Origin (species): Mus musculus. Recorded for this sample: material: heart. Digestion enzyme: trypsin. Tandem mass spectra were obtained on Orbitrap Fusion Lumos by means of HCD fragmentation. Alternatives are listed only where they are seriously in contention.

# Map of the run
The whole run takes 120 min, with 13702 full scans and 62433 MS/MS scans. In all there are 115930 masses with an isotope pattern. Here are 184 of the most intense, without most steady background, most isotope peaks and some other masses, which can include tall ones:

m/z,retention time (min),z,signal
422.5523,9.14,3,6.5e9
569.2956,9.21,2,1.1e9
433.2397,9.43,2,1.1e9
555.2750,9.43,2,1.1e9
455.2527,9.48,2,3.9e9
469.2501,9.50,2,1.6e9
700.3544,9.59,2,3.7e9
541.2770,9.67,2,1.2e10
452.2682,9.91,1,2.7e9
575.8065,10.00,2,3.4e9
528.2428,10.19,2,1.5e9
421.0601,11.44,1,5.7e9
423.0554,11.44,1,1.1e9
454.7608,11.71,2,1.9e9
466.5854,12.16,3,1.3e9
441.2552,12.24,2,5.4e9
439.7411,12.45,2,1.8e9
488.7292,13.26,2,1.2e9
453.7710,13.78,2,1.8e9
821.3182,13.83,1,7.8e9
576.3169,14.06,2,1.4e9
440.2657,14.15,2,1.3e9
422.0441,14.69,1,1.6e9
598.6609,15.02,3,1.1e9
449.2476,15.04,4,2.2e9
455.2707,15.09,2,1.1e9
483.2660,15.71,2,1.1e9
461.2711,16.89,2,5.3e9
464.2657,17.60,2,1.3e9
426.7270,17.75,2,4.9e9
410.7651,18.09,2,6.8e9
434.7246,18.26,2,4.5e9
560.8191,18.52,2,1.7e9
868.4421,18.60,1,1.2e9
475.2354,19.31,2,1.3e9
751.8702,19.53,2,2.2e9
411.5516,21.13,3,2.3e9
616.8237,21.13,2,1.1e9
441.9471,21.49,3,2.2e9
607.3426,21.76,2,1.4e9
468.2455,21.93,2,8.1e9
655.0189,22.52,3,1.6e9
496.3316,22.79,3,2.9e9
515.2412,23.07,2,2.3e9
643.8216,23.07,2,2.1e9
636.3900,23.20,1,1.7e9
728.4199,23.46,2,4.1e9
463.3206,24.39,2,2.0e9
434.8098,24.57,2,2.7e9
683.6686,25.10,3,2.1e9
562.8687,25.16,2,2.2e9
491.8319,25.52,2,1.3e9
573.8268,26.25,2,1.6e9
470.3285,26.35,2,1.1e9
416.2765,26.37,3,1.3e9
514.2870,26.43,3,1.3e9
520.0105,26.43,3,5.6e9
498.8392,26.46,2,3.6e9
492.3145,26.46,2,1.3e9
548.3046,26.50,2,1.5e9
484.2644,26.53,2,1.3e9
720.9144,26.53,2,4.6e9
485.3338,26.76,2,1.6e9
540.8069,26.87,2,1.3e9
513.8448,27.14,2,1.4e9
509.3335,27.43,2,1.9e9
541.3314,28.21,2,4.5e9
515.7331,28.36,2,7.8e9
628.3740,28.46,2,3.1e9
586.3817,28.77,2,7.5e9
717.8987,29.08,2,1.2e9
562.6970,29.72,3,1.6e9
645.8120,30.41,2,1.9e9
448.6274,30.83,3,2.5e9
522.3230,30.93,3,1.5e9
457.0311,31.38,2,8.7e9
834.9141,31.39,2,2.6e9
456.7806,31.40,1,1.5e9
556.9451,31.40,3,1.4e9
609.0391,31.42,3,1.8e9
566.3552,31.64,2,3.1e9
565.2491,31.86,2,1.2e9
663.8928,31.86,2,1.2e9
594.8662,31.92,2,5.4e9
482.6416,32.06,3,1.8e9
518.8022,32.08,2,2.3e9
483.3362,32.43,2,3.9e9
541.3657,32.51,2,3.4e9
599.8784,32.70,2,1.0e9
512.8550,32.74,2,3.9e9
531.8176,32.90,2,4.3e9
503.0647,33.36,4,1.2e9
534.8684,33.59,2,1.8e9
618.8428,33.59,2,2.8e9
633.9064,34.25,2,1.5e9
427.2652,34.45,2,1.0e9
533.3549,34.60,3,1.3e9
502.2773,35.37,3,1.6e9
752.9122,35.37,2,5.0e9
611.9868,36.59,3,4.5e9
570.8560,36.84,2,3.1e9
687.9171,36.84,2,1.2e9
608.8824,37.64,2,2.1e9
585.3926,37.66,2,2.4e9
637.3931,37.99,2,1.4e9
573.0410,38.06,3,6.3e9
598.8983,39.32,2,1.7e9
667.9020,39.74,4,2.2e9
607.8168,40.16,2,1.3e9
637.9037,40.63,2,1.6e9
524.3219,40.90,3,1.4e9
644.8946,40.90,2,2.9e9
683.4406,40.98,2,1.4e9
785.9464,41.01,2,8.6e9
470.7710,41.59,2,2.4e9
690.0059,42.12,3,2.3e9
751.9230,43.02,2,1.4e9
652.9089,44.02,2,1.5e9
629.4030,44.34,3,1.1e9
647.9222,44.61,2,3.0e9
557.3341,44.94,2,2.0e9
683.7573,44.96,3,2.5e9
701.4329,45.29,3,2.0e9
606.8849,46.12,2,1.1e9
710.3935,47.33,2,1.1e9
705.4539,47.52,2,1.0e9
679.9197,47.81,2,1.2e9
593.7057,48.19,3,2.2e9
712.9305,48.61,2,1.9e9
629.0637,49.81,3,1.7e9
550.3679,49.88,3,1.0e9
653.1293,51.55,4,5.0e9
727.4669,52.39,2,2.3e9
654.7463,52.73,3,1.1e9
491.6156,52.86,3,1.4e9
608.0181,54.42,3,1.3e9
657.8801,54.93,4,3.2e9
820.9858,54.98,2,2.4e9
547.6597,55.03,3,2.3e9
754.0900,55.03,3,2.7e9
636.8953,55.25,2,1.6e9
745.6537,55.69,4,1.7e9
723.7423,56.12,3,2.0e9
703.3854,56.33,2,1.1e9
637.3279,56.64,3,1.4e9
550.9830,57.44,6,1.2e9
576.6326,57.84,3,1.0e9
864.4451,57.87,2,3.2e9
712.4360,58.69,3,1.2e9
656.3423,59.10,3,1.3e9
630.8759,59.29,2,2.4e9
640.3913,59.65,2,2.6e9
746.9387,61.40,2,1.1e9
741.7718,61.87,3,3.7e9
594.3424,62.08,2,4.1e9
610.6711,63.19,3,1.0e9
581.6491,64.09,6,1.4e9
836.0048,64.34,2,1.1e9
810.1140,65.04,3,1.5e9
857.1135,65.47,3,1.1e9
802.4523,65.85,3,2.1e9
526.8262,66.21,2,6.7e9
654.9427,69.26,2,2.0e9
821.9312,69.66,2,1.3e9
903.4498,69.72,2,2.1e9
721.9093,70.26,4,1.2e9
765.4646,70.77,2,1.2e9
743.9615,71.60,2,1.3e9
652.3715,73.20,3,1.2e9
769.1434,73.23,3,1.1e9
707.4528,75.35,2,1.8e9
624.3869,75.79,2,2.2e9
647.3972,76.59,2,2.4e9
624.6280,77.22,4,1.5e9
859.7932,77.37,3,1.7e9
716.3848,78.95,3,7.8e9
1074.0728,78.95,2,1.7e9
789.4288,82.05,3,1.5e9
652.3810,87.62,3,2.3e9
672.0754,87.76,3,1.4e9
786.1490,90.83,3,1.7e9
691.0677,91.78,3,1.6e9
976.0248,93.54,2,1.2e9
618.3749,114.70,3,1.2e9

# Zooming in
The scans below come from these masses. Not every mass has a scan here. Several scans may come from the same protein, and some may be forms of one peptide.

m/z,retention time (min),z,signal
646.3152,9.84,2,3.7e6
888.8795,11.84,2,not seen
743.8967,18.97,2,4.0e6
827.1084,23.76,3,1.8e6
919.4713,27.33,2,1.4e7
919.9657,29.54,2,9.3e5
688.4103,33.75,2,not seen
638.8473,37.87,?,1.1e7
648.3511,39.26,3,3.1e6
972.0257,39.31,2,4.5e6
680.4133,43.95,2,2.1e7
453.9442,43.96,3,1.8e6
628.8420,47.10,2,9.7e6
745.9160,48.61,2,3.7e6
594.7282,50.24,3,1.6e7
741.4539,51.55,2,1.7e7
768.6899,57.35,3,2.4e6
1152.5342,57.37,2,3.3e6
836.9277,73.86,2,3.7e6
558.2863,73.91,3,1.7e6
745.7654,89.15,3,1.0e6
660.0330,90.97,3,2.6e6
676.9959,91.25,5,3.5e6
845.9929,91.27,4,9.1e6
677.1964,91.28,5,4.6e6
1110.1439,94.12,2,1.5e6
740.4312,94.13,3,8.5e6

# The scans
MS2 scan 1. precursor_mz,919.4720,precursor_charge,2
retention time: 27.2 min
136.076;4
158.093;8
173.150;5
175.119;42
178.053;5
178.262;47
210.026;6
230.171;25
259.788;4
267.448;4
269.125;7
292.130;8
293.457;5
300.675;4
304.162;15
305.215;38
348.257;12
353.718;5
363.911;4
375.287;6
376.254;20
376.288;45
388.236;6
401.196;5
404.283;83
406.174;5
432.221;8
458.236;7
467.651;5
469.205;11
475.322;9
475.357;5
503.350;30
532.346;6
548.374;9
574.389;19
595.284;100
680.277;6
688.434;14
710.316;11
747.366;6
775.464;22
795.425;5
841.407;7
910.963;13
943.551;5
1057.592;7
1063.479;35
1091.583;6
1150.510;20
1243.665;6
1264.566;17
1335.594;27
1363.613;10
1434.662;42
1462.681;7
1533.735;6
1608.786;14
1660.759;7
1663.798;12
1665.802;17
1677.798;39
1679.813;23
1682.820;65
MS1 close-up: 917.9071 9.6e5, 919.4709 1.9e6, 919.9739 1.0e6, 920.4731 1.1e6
Peak assignments:
Y immonium: 136.076
y1-NH3: 158.093
y1: 175.119
internal YQ: 292.130
y2: 304.162
tag ion: 305.215
a1: 376.288
b1: 404.283
y3: 432.221
internal PANAD: 469.205
a2: 475.357
b2: 503.350
b3: 574.389
y4: 595.284
b4: 688.434
y5: 710.316
b5: 775.464
precursor-NH3(2+): 910.963
b7: 943.551
b8: 1057.592
y9: 1063.479
y10: 1150.510
b10: 1243.665
y11: 1264.566
y12: 1335.594
y13: 1434.662
Call: [+304.2071]-VVANSPANADYQER
P(correct): 99%

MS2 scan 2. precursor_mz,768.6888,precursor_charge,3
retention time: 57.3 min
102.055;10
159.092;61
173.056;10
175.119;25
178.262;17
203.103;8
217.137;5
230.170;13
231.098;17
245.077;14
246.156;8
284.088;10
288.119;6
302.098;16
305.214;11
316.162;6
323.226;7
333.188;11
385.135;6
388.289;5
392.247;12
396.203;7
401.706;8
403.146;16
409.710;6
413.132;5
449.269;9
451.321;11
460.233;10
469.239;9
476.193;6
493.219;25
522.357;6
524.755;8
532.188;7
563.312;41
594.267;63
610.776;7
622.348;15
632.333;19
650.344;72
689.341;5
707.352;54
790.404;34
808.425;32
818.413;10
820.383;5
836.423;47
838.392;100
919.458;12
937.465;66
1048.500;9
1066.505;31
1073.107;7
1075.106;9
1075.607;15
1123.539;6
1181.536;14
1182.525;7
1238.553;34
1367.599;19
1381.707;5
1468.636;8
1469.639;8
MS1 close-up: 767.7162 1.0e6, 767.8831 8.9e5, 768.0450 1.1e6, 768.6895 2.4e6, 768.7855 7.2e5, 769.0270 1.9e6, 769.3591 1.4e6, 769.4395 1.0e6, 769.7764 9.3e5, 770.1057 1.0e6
Peak assignments:
E immonium: 102.055
W immonium: 159.092
internal GD: 173.056
y1: 175.119
internal TE-CO: 203.103
internal TE: 231.098
internal DE: 245.077
y2: 246.156
internal EGD-H2O: 284.088
internal TEG: 288.119
internal EGD: 302.098
tag ion: 305.214
y3-NH3: 316.162
y3: 333.188
b1: 392.247
internal TEGD: 403.146
b2: 449.269
y8-H2O(2+): 460.233
y4-NH3: 476.193
y4: 493.219
y9-H2O(2+): 524.755
b3: 563.312
y5: 594.267
y11-H2O(2+): 610.776
a4: 622.348
b4-H2O: 632.333
b4: 650.344
y6-H2O: 689.341
y6: 707.352
a5: 808.425
b5-H2O: 818.413
y7-H2O: 820.383
b5: 836.423
y7: 838.392
b6-H2O: 919.458
b6: 937.465
b7-H2O: 1048.500
b7: 1066.505
b8: 1123.539
y10: 1181.536
b9: 1238.553
b10: 1367.599
y13: 1468.636
y13 isotope: 1469.639
Call: [+304.2071]-SGNSWTEGDEVMLTC[+57.0215]SAR
P(correct): 99%

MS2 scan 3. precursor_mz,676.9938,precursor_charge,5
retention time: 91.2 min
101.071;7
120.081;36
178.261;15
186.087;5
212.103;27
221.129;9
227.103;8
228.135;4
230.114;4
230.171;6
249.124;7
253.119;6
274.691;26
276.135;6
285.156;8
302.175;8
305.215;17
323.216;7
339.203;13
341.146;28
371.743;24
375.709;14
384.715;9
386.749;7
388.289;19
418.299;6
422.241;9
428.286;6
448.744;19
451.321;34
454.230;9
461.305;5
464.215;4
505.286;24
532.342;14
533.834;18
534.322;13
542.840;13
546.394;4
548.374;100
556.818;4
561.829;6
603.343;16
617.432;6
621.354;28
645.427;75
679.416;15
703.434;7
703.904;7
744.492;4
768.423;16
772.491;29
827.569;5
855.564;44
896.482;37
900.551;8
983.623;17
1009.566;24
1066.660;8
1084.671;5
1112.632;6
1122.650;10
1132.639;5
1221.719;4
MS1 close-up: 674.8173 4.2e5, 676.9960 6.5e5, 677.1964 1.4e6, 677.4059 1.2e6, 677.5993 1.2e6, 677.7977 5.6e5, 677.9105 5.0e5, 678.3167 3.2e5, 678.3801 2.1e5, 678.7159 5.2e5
Peak assignments:
Q immonium: 101.071
F immonium: 120.081
y2(2+): 274.691
internal VQG: 285.156
tag ion: 305.215
internal PNE: 341.146
y1: 451.321
internal PNEI: 454.230
b2: 534.322
y2: 548.374
b3-H2O: 603.343
b3: 621.354
y3: 679.416
b4: 768.423
internal PELK[+304.2071]: 772.491
b5: 896.482
b6: 1009.566
b7: 1122.650
y7: 1132.639
b8: 1221.719
Call: [+304.2071]-TQSFQLIVQGAPELK[+304.2071]PNEIMPK[+304.2071]
P(correct): 99%

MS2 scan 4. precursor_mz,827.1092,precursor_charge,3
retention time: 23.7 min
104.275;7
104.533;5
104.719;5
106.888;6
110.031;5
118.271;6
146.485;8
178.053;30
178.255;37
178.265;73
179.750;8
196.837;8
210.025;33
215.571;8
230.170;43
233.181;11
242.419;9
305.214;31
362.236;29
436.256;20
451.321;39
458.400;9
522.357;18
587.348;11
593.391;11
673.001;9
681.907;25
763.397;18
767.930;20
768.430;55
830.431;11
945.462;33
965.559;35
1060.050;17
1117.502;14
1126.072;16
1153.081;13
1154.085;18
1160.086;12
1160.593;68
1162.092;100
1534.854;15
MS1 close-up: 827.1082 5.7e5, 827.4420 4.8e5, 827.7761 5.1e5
Peak assignments:
tag ion: 305.214
b1: 362.236
y1: 451.321
y2: 522.357
b3: 587.348
y3: 593.391
y10(2+): 681.907
y12(2+): 767.930
b6: 830.431
b7: 945.462
y7: 965.559
b9: 1117.502
y12: 1534.854
Call: [+304.2071]-GPQGGEDGDRLQPSSTAAK[+304.2071]
P(correct): 99%

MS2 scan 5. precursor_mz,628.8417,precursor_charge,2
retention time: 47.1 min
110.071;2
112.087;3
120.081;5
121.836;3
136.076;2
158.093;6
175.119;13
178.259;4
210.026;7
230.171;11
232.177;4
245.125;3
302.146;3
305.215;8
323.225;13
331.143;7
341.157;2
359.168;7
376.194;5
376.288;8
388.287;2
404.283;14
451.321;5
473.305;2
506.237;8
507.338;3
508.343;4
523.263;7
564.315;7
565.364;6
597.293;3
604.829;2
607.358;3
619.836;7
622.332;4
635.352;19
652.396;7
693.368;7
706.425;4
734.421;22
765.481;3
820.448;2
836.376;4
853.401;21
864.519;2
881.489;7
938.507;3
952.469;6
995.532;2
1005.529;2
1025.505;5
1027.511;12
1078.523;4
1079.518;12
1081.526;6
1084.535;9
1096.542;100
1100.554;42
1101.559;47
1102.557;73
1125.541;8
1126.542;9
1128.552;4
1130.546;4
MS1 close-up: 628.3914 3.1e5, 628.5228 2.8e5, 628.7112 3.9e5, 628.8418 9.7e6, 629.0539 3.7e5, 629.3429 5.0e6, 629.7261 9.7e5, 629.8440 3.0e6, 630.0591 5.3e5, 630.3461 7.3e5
Peak assignments:
R-NH3 immonium: 112.087
F immonium: 120.081
y1-NH3: 158.093
y1: 175.119
y2-NH3: 245.125
y3-NH3: 302.146
tag ion: 305.215
internal C[+57.0215]AV: 331.143
y4-NH3: 359.168
y4: 376.194
a1: 376.288
b1: 404.283
y5-NH3: 506.237
y5: 523.263
b2: 564.315
a3: 607.358
precursor-H2O(2+): 619.836
y6: 622.332
b3: 635.352
y7: 693.368
a4: 706.425
b4: 734.421
y8-NH3: 836.376
y8: 853.401
b5: 881.489
b6: 938.507
b7: 995.532
Call: [+304.2071]-VC[+57.0215]AVFGGSR
P(correct): 99%

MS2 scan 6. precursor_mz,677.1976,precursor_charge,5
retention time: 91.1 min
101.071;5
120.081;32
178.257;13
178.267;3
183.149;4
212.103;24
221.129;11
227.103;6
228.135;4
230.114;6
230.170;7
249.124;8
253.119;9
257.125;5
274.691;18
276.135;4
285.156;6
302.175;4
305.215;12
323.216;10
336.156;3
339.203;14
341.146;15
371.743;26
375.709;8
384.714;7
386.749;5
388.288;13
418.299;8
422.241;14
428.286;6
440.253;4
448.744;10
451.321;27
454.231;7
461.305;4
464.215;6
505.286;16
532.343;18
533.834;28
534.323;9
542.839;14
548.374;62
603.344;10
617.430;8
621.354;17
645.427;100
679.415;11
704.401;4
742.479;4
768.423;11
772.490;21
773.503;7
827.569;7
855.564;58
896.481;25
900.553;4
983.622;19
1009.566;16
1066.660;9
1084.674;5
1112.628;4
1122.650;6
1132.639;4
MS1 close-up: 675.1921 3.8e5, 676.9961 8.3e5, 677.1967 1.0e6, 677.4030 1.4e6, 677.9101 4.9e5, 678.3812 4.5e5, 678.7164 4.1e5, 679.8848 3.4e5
Peak assignments:
Q immonium: 101.071
F immonium: 120.081
internal QGA: 257.125
y2(2+): 274.691
internal VQG: 285.156
tag ion: 305.215
internal PNE: 341.146
y1: 451.321
internal PNEI: 454.231
b2: 534.323
y2: 548.374
b3-H2O: 603.344
b3: 621.354
y3: 679.415
b4: 768.423
internal PELK[+304.2071]: 772.490
b5: 896.481
b6: 1009.566
b7: 1122.650
y7: 1132.639
Call: [+304.2071]-TQSFQLIVQGAPELK[+304.2071]PNEIMPK[+304.2071] picked at isotope +1
P(correct): 90%

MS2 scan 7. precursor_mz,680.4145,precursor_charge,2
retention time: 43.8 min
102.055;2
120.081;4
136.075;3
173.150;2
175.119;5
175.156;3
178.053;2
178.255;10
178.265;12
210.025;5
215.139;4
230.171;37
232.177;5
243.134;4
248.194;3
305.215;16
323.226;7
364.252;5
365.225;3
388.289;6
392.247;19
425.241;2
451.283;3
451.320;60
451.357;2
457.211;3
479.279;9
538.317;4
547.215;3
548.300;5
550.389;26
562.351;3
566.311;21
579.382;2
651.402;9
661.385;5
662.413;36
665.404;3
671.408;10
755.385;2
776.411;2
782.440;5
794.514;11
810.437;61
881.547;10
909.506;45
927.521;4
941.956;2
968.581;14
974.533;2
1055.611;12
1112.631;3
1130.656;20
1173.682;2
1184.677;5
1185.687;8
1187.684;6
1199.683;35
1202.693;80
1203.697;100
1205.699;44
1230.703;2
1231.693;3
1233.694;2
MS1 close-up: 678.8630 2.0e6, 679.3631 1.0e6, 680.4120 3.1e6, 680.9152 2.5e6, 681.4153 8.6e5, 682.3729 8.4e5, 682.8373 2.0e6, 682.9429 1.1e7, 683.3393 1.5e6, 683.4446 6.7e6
Peak assignments:
tag ion: 305.215
a1: 364.252
b1: 392.247
a2: 451.283
y1: 451.320
b2: 479.279
a3: 538.317
b3-H2O: 548.300
y2: 550.389
b3: 566.311
b4-H2O: 661.385
precursor-H2O(2+): 671.408
a5: 782.440
y4: 794.514
b5: 810.437
y5: 881.547
b6: 909.506
y6: 968.581
Call: [+304.2071]-SSSLMVK[+304.2071]
P(correct): 98%

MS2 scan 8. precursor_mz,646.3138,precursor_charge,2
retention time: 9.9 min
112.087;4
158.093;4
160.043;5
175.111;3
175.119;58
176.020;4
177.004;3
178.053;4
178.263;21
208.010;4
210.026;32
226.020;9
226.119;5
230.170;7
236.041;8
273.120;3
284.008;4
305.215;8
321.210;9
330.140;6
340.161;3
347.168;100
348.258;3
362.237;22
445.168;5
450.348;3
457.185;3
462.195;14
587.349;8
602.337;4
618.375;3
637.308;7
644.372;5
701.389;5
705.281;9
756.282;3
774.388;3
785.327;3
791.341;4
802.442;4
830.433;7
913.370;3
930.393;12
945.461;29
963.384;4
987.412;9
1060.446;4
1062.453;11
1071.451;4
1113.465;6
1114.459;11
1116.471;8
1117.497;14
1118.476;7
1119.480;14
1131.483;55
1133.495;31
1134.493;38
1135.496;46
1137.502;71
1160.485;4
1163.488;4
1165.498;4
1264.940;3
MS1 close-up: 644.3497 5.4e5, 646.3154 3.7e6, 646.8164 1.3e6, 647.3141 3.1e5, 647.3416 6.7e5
Against scan 4, the neutral mass is about 1187.69 Da lighter. Recurring here: that scan's b1, b3, b6 and b7. Shifted by that mass: that scan's y12 to 347.168 (y3 here).
Peak assignments:
R-NH3 immonium: 112.087
y1-NH3: 158.093
y1: 175.119
y2-NH3: 273.120
tag ion: 305.215
y3-NH3: 330.140
internal PQGG: 340.161
y3: 347.168
b1: 362.237
y4-NH3: 445.168
y9-NH3(2+): 457.185
y4: 462.195
b3: 587.349
precursor-H2O(2+): 637.308
b4: 644.372
b5: 701.389
y7: 705.281
a6: 802.442
b6: 830.433
y9-NH3: 913.370
y9: 930.393
b7: 945.461
Call: [+304.2071]-GPQGGEDGDR
P(correct): 99%

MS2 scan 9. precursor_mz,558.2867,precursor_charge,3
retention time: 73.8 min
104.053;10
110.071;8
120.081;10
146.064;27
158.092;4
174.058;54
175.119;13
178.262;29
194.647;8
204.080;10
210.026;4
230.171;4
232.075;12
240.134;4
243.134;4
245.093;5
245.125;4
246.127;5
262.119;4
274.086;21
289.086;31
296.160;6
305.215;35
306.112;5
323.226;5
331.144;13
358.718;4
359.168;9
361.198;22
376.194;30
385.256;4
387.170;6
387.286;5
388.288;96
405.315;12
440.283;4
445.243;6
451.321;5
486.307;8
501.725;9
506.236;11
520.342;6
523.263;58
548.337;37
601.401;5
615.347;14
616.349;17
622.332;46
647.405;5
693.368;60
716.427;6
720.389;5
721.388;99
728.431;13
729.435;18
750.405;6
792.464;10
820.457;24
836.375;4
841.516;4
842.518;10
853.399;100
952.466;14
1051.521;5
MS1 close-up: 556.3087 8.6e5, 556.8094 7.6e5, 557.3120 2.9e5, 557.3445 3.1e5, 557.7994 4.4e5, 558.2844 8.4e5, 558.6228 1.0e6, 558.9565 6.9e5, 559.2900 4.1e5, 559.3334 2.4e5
Against scan 5, this peptide measures about 416.17 Da heavier. The peaks in common include scan 5's y1, y4, y5, y6, y7 and y8. Shifted by that mass: that scan's b1 to 820.457 (b4 here), b3 to 1051.521 (b6 here).
Peak assignments:
M immonium: 104.053
F immonium: 120.081
a1: 146.064
y1-NH3: 158.092
b1: 174.058
y1: 175.119
internal C[+57.0215]A-CO: 204.080
internal C[+57.0215]A: 232.075
y2-NH3: 245.125
internal FGG: 262.119
b2: 289.086
tag ion: 305.215
internal VC[+57.0215]A: 331.144
y4-NH3: 359.168
b3(2+): 361.198
y4: 376.194
y5-NH3: 506.236
internal DK[+304.2071]-CO: 520.342
y5: 523.263
internal DK[+304.2071]: 548.337
y6: 622.332
internal DK[+304.2071]V: 647.405
y7: 693.368
b3: 721.388
y11(2+): 750.405
a4: 792.464
b4: 820.457
y8-NH3: 836.375
y8: 853.399
y9: 952.466
b6: 1051.521
Call: [+42.0106]-MDK[+304.2071]VC[+57.0215]AVFGGSR
P(correct): 99%

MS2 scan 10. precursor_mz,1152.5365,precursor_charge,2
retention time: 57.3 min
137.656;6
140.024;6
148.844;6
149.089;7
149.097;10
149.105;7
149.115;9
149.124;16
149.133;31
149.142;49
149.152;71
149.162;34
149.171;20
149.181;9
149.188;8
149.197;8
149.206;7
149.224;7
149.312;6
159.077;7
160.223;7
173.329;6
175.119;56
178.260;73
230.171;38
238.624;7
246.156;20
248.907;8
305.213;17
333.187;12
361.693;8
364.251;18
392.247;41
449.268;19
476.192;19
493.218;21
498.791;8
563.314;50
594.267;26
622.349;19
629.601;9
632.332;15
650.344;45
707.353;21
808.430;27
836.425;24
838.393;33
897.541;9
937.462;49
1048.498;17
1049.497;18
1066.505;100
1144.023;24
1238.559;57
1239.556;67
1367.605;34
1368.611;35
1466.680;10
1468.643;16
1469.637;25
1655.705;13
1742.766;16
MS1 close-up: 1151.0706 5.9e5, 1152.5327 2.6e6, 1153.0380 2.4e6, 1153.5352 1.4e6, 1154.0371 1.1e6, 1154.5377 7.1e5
The same neutral mass as scan 2, in a different charge state and at about the same time. The peaks in common include scan 2's y1, y2, y3, y4, y5, y6, y7 and y13.
Peak assignments:
internal SA: 159.077
y1: 175.119
y2: 246.156
tag ion: 305.213
y3: 333.187
a1: 364.251
b1: 392.247
b2: 449.268
y4-NH3: 476.192
y4: 493.218
b3: 563.314
y5: 594.267
a4: 622.349
b4-H2O: 632.332
b4: 650.344
y6: 707.353
a5: 808.430
b5: 836.425
y7: 838.393
b6: 937.462
b7-H2O: 1048.498
b7-NH3: 1049.497
b7: 1066.505
precursor-NH3(2+): 1144.023
b9: 1238.559
b9 isotope: 1239.556
b10: 1367.605
b10 isotope: 1368.611
b11: 1466.680
y13: 1468.643
y13 isotope: 1469.637
Call: [+304.2071]-SGNSWTEGDEVMLTC[+57.0215]SAR
P(correct): 99%

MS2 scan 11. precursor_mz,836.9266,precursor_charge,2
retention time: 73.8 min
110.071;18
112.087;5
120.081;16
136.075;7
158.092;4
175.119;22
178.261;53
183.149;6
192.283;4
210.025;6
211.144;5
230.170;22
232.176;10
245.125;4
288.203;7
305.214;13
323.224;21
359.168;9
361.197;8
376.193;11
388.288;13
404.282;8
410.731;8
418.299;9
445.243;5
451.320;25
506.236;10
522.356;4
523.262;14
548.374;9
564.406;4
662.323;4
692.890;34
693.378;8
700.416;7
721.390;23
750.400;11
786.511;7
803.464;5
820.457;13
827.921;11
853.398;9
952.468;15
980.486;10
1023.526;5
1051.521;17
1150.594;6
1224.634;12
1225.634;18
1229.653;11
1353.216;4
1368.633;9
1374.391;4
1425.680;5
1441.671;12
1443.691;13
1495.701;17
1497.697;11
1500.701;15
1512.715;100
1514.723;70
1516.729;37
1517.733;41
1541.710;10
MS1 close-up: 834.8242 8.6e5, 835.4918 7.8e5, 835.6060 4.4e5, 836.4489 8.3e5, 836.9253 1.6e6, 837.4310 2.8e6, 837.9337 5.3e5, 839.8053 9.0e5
The same neutral mass as scan 9, in a different charge state and at about the same time. Recurring here: that scan's b4, b6, y1, y4, y5, y8, y9 and y11(2+).
Peak assignments:
R-NH3 immonium: 112.087
F immonium: 120.081
y1-NH3: 158.092
y1: 175.119
y2-NH3: 245.125
tag ion: 305.214
y4-NH3: 359.168
y4: 376.193
y5-NH3: 506.236
y5: 523.262
y10(2+): 692.890
b3: 721.390
y11(2+): 750.400
b4: 820.457
precursor-H2O(2+): 827.921
y8: 853.398
y9: 952.468
b5: 980.486
a6: 1023.526
b6: 1051.521
b7: 1150.594
Call: [+42.0106]-MDK[+304.2071]VC[+57.0215]AVFGGSR
P(correct): 99%

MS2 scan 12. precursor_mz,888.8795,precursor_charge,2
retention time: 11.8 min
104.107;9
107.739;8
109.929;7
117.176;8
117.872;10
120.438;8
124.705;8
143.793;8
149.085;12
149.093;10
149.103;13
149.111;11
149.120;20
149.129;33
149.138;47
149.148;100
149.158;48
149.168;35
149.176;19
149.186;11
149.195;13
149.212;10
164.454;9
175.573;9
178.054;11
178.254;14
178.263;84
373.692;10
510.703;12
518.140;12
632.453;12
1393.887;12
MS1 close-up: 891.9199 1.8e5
Peak assignments: no ion series assigned
Call: not identified

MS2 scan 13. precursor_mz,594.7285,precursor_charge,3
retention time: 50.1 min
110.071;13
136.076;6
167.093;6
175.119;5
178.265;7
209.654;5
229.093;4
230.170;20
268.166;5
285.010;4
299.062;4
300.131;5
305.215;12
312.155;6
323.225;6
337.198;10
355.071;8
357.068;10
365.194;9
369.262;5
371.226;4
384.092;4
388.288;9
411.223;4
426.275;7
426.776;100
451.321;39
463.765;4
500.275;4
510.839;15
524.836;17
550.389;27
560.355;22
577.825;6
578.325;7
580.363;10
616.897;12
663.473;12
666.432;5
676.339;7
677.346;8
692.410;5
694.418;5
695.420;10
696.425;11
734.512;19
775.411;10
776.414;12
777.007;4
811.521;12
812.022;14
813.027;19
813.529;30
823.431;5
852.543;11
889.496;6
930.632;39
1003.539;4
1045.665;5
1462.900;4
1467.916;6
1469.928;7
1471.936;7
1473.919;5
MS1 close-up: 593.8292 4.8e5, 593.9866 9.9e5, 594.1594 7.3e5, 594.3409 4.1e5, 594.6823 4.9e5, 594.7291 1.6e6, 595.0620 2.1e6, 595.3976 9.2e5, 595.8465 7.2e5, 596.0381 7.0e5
Peak assignments:
internal PVA: 268.166
tag ion: 305.215
internal DPV: 312.155
b1(2+): 369.262
b2(2+): 426.776
y1: 451.321
b4(2+): 524.836
y2: 550.389
b5(2+): 560.355
b6(2+): 616.897
y3: 663.473
b7(2+): 666.432
y4: 734.512
b2: 852.543
y6: 930.632
y7: 1045.665
Call: [+304.2071]-K[+304.2071]DPVAIVK[+304.2071]
P(correct): 99%

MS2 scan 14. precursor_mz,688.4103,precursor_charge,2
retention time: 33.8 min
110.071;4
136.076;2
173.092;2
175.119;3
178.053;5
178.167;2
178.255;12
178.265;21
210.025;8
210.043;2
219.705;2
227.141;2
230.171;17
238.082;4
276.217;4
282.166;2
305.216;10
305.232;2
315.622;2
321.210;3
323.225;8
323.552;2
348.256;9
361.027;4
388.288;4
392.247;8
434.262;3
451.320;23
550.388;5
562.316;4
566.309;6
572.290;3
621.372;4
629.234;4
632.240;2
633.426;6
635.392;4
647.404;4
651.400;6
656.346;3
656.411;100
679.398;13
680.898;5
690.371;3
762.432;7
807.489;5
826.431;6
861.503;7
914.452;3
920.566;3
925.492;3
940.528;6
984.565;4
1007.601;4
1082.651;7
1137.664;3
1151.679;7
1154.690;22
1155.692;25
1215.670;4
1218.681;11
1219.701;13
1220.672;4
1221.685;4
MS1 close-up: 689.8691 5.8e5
Relative to scan 7, this peptide measures about 15.99 Da heavier. Recurring here: scan 7's b1, b3, y1 and y2. Moved by the same mass: that scan's b5 to 826.431, b6 to 925.492, y6 to 984.565.
Peak assignments:
tag ion: 305.216
b1: 392.247
y1: 451.320
y2: 550.388
b3: 566.309
y3-CH4SO: 633.426
a4: 651.400
precursor-CH4SO(2+): 656.411
b4: 679.398
b5-CH4SO: 762.432
b5: 826.431
b6-CH4SO: 861.503
b6: 925.492
y6: 984.565
Call: [+304.2071]-SSSLM[+15.9949]VK[+304.2071]
P(correct): 90%

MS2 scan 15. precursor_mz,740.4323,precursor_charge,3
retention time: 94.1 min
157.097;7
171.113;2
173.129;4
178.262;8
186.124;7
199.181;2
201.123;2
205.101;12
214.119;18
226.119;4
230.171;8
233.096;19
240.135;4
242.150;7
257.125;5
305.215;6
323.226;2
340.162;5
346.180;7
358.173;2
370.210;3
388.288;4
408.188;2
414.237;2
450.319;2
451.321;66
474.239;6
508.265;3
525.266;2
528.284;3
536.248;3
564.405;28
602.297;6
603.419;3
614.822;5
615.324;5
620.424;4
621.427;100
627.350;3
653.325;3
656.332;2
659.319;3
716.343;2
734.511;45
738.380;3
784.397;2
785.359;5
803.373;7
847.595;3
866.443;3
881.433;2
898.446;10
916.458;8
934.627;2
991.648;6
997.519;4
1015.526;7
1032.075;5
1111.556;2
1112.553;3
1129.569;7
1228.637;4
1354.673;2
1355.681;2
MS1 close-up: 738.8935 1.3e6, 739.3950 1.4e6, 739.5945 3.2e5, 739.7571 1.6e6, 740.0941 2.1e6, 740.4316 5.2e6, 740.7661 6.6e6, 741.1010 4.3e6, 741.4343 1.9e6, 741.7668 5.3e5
Peak assignments:
internal VG: 157.097
internal IG: 171.113
internal SI-CO: 173.129
internal VN-CO: 186.124
internal SI: 201.123
a2: 205.101
internal VN: 214.119
b2: 233.096
internal IQ: 242.150
internal QQ: 257.125
tag ion: 305.215
b3: 346.180
internal NVGS: 358.173
internal IQQ: 370.210
internal SIVN: 414.237
y1: 451.321
b4: 474.239
y2: 564.405
b5: 602.297
y3-H2O: 603.419
y3: 621.427
b6: 659.319
b7: 716.343
y4: 734.511
b8-H2O: 785.359
b8: 803.373
y5: 847.595
b9-H2O: 898.446
b9: 916.458
y6: 934.627
y7: 991.648
b10-H2O: 997.519
b10: 1015.526
b11-H2O: 1111.556
b11-NH3: 1112.553
b11: 1129.569
b12: 1228.637
b14-H2O: 1354.673
b14-H2O isotope: 1355.681
Call: TMIQQGGSIVNVGSIIGLK[+304.2071]
P(correct): 99%

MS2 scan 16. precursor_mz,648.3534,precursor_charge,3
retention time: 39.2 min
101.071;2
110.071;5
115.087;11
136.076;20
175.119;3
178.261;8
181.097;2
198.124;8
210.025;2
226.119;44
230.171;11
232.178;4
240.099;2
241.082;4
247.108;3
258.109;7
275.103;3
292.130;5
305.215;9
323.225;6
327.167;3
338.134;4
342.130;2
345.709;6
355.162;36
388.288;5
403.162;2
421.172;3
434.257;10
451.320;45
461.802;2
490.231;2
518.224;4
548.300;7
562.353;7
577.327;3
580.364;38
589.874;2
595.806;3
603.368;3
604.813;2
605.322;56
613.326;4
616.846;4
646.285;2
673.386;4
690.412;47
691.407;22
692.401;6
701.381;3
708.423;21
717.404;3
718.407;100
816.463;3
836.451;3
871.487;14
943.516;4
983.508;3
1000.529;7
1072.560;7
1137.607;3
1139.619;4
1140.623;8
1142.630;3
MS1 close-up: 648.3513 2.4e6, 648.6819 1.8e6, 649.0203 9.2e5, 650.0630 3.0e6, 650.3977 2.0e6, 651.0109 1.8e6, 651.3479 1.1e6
Peak assignments:
Q immonium: 101.071
Y immonium: 136.076
internal PQ-CO: 198.124
internal PQ: 226.119
internal QE-H2O: 240.099
internal QE: 258.109
internal YQ: 292.130
tag ion: 305.215
y3-H2O(2+): 345.709
internal PQE: 355.162
internal QEY-H2O: 403.162
internal QEY: 421.172
b1: 434.257
y1: 451.320
internal PQEY: 518.224
b2: 548.300
y2-H2O: 562.353
a3: 577.327
y2: 580.364
y7-NH3(2+): 604.813
b3: 605.322
y7(2+): 613.326
internal PQEYQ: 646.285
y3-H2O: 690.412
b4-NH3: 701.381
y3: 708.423
b4: 718.407
y4: 871.487
b6: 943.516
y5-NH3: 983.508
y5: 1000.529
b7: 1072.560
Call: [+304.2071]-ENGLPQEYQEK[+304.2071]
P(correct): 99%

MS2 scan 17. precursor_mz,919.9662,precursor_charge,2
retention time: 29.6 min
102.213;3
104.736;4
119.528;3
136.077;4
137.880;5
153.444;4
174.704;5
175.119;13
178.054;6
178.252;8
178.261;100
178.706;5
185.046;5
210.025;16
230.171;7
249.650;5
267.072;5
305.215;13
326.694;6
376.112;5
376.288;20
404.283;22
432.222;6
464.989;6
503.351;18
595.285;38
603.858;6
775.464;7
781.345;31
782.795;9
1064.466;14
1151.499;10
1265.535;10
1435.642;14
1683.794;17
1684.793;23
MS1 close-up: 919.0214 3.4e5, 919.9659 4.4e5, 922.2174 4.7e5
Against scan 1, the neutral mass is about 0.99 Da heavier. Shared peaks include scan 1's b1, b2, b5, y1, y3 and y4. Shifted by that mass: that scan's y9 to 1064.466, y10 to 1151.499, y11 to 1265.535, y13 to 1435.642.
Peak assignments:
Y immonium: 136.077
y1: 175.119
tag ion: 305.215
a1: 376.288
b1: 404.283
y3: 432.222
b2: 503.351
y4: 595.285
b5: 775.464
y6: 781.345
y9: 1064.466
y10: 1151.499
y11: 1265.535
y13: 1435.642
Call: [+304.2071]-VVANSPAN[+0.9840]ADYQER
P(correct): 98%

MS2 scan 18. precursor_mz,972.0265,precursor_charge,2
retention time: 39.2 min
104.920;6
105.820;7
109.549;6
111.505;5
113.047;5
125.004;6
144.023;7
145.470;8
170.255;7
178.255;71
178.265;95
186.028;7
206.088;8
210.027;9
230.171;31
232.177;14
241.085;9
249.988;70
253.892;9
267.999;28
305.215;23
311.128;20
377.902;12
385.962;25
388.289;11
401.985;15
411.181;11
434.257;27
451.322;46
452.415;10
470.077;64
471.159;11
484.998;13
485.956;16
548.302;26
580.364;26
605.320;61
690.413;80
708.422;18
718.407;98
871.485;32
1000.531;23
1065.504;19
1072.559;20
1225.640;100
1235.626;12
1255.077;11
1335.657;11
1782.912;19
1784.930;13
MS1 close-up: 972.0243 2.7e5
Same neutral mass as scan 16, at another charge and at about the same time. Recurring here: scan 16's b3, b4, b7, y1, y2, y3, y4 and y5.
Peak assignments:
tag ion: 305.215
b1: 434.257
y1: 451.322
b2: 548.302
y2: 580.364
b3: 605.320
y3-H2O: 690.413
y3: 708.422
b4: 718.407
y4: 871.485
y5: 1000.531
b7: 1072.559
y7: 1225.640
b8: 1235.626
Call: [+304.2071]-ENGLPQEYQEK[+304.2071]
P(correct): 99%

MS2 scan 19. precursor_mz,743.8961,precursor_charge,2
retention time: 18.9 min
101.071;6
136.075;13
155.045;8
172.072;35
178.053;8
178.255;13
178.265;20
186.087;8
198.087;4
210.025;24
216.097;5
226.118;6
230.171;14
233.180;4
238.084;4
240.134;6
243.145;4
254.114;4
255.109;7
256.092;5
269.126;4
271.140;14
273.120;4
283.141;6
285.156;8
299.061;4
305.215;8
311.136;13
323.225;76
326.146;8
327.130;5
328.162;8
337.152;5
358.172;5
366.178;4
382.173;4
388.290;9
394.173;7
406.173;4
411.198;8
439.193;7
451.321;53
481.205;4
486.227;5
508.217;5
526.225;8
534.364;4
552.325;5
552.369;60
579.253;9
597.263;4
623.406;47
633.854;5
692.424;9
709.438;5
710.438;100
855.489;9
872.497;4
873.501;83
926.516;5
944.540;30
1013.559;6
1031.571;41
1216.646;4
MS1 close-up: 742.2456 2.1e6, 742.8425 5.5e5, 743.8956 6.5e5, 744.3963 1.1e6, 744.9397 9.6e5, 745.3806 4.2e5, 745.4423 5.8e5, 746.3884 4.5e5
Peak assignments:
Q immonium: 101.071
Y immonium: 136.075
b2-NH3: 155.045
b2: 172.072
internal GQ: 186.087
internal QS-H2O: 198.087
internal QS: 216.097
a3: 243.145
b3-NH3: 254.114
internal GQS-H2O: 255.109
b3: 271.140
internal GQS: 273.120
internal VGQ: 285.156
tag ion: 305.215
b4-NH3: 311.136
b4: 328.162
b5-NH3: 439.193
y1: 451.321
b6-NH3: 526.225
y2: 552.369
b7-NH3: 597.263
y3: 623.406
y4-H2O: 692.424
y4: 710.438
y5-H2O: 855.489
y5: 873.501
y6: 944.540
y7-H2O: 1013.559
y7: 1031.571
y9: 1216.646
Call: GNVGQSAYSATK[+304.2071]
P(correct): 99%

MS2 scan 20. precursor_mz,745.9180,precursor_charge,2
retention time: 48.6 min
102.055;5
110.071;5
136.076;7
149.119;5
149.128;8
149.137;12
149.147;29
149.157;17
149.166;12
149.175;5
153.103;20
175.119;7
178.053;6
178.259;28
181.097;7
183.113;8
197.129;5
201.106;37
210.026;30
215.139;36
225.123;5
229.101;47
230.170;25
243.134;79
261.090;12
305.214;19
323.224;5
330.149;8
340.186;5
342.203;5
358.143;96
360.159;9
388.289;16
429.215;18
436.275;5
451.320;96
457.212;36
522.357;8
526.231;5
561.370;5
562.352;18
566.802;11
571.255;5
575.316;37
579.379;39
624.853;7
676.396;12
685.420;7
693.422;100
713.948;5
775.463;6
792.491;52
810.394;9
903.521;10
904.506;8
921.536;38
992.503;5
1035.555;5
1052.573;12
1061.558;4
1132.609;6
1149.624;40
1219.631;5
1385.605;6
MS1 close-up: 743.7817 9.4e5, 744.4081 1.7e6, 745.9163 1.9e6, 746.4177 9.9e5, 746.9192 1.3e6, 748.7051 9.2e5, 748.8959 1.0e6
Peak assignments:
E immonium: 102.055
internal VP: 197.129
internal PM-CO: 201.106
a2: 215.139
b2-H2O: 225.123
internal PM: 229.101
b2: 243.134
internal ME: 261.090
tag ion: 305.214
b3: 342.203
internal PME: 358.143
internal MEV: 360.159
y1: 451.320
internal EVPM: 457.212
y2-H2O: 561.370
y2-NH3: 562.352
y7-NH3(2+): 566.802
internal PMEVN: 571.255
y7(2+): 575.316
y2: 579.379
y8(2+): 624.853
y3-NH3: 676.396
y3: 693.422
y4-NH3: 775.463
y4: 792.491
y5-H2O: 903.521
y5-NH3: 904.506
y5: 921.536
y6-NH3: 1035.555
y6: 1052.573
y7-NH3: 1132.609
y7: 1149.624
Call: LEVPMEVNQK[+304.2071]
P(correct): 99%

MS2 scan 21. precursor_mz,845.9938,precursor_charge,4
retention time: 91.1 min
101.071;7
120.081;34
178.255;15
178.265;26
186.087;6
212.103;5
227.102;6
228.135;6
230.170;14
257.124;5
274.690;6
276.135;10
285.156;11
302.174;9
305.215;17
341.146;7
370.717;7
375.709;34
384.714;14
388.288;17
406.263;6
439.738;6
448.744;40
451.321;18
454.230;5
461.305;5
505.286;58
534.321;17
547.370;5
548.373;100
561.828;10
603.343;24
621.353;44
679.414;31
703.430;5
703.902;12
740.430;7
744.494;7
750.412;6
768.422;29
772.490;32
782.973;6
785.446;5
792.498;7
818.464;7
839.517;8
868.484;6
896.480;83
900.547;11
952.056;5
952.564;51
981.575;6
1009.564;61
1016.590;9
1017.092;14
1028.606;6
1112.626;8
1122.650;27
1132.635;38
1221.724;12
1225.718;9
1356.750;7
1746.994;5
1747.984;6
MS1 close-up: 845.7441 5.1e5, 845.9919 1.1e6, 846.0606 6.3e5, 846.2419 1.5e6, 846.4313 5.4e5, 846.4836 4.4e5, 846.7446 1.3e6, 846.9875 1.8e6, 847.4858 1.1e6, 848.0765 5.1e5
Same neutral mass as scan 3, at another charge and at about the same time. Recurring here: scan 3's b6, b7, b8, y1, y2, y2(2+), y3 and y7.
Peak assignments:
Q immonium: 101.071
F immonium: 120.081
internal QG: 186.087
internal PN: 212.103
internal PE: 227.102
internal VQ: 228.135
internal QGA: 257.124
y2(2+): 274.690
internal FQ: 276.135
internal VQG: 285.156
tag ion: 305.215
internal PNE: 341.146
b1: 406.263
y1: 451.321
internal PNEI: 454.230
b2: 534.321
y2: 548.373
b3-H2O: 603.343
b3: 621.353
y3: 679.414
a4: 740.430
b4-H2O: 750.412
b4: 768.422
internal PELK[+304.2071]: 772.490
y8(2+): 782.973
y4: 792.498
y9(2+): 839.517
a5: 868.484
b5: 896.480
y11(2+): 952.564
a6: 981.575
b6: 1009.564
y13(2+): 1016.590
y13(2+) isotope: 1017.092
b7: 1122.650
y7: 1132.635
b8: 1221.724
Call: [+304.2071]-TQSFQLIVQGAPELK[+304.2071]PNEIMPK[+304.2071]
P(correct): 99%

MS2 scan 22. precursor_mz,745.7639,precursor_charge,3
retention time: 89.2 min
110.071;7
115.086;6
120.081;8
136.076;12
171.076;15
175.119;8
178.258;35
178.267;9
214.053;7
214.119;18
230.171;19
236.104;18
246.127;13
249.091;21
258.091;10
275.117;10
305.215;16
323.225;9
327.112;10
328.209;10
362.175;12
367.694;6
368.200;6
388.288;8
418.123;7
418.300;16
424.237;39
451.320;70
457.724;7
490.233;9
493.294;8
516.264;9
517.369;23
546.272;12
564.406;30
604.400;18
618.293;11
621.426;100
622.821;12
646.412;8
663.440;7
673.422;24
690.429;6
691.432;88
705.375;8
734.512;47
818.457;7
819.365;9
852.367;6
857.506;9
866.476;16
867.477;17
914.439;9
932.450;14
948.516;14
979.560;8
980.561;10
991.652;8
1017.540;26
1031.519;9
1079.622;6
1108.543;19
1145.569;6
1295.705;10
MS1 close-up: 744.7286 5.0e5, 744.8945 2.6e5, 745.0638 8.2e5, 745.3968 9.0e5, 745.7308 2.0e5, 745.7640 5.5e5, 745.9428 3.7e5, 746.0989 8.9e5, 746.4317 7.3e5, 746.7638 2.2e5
Relative to scan 15, the neutral mass is about 15.99 Da heavier. The peaks in common include that scan's y1, y2, y3, y4 and y7. Shifted by that mass: that scan's b2 to 249.091, b3 to 362.175, b4 to 490.233, b5 to 618.293, b8 to 819.365.
Peak assignments:
b2: 249.091
tag ion: 305.215
b3: 362.175
y1: 451.320
b4: 490.233
y2: 564.406
y3-NH3: 604.400
b5: 618.293
y3: 621.426
y4: 734.512
b8: 819.365
b9-H2O: 914.439
b9: 932.450
y7: 991.652
b10: 1031.519
b11: 1145.569
Call: TM[+15.9949]IQQGGSIVNVGSIIGLK[+304.2071]
P(correct): 99%

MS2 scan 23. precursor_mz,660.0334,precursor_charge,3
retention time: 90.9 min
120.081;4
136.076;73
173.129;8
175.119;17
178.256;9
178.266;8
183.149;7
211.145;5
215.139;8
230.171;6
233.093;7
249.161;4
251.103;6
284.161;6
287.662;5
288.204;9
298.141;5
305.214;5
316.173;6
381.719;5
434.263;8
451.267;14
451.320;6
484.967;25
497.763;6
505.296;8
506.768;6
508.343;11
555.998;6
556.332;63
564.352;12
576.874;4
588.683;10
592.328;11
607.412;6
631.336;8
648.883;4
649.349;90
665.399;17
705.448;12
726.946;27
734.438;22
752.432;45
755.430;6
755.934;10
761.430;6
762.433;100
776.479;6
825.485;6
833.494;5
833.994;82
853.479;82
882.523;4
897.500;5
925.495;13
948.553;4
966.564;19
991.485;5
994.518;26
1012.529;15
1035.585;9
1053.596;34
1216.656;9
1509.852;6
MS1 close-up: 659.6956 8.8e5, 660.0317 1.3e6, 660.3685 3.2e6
Peak assignments:
Y immonium: 136.076
y1: 175.119
internal LT: 215.139
internal YS-H2O: 233.093
internal YS: 251.103
y2: 288.204
tag ion: 305.214
y3: 451.267
b2: 505.296
y4: 564.352
b3: 592.328
b4-H2O: 631.336
b4: 649.349
y5: 665.399
a5: 734.438
y6: 752.432
b5: 762.433
y7: 853.479
a6: 897.500
b6: 925.495
y8-H2O: 948.553
y8: 966.564
b7-H2O: 994.518
b7: 1012.529
y9-H2O: 1035.585
y9: 1053.596
y10: 1216.656
Call: [+304.2071]-EASGLYSLTSTLYLR
P(correct): 99%

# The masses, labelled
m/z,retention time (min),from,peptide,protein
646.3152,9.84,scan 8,[+304.2071]-GPQGGEDGDR,Mmab
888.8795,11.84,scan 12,not assigned,-
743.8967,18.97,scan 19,GNVGQSAYSATK[+304.2071],Cbr4
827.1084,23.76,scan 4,[+304.2071]-GPQGGEDGDRLQPSSTAAK[+304.2071],Mmab
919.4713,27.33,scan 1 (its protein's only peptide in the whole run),[+304.2071]-VVANSPANADYQER,Ldb3 (or a close relative) (rests on one peptide)
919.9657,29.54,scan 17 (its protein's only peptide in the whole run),[+304.2071]-VVANSPAN[+0.9840]ADYQER,Ldb3 (or a close relative) (rests on one peptide)
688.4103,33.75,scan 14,[+304.2071]-SSSLM[+15.9949]VK[+304.2071],Bcam
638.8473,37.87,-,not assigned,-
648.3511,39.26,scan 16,[+304.2071]-ENGLPQEYQEK[+304.2071],Ggct
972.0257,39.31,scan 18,[+304.2071]-ENGLPQEYQEK[+304.2071],Ggct
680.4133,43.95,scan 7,[+304.2071]-SSSLMVK[+304.2071],Bcam
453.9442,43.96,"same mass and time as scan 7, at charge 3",[+304.2071]-SSSLMVK[+304.2071],Bcam
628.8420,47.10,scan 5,[+304.2071]-VC[+57.0215]AVFGGSR,Cbr4
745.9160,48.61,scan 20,LEVPMEVNQK[+304.2071],Bcam
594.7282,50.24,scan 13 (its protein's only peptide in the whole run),[+304.2071]-K[+304.2071]DPVAIVK[+304.2071],Mrpl13 (rests on one peptide)
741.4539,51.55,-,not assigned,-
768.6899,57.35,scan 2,[+304.2071]-SGNSWTEGDEVMLTC[+57.0215]SAR,Bcam
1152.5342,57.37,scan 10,[+304.2071]-SGNSWTEGDEVMLTC[+57.0215]SAR,Bcam
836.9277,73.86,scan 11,[+42.0106]-MDK[+304.2071]VC[+57.0215]AVFGGSR,Cbr4
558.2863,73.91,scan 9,[+42.0106]-MDK[+304.2071]VC[+57.0215]AVFGGSR,Cbr4
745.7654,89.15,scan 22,TM[+15.9949]IQQGGSIVNVGSIIGLK[+304.2071],Cbr4
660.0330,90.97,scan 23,[+304.2071]-EASGLYSLTSTLYLR,Bcam
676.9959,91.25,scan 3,[+304.2071]-TQSFQLIVQGAPELK[+304.2071]PNEIMPK[+304.2071],Bcam
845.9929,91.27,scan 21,[+304.2071]-TQSFQLIVQGAPELK[+304.2071]PNEIMPK[+304.2071],Bcam
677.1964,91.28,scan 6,[+304.2071]-TQSFQLIVQGAPELK[+304.2071]PNEIMPK[+304.2071] picked at isotope +1,Bcam
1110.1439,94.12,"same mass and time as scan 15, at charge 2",TMIQQGGSIVNVGSIIGLK[+304.2071],Cbr4
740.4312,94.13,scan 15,TMIQQGGSIVNVGSIIGLK[+304.2071],Cbr4

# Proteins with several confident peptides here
- Scans 2, 3, 6, 7, 10, 14, 20, 21 and 23: 5 peptides of Basal cell adhesion molecule (Bcam, Q9R069). These scans cover residues 185-194, 204-218, 431-470 and 498-504 of its 622 residues.
- Scans 4 and 8: 2 peptides of Corrinoid adenosyltransferase MMAB (Mmab, Q9D273). These scans cover residues 30-48 of its 237 residues.
- Scans 5, 9, 11, 15, 19 and 22: 4 peptides of 3-oxoacyl-[acyl-carrier-protein] reductase (Cbr4, Q91VT4). These scans cover residues 1-12 and 121-151 of its 236 residues.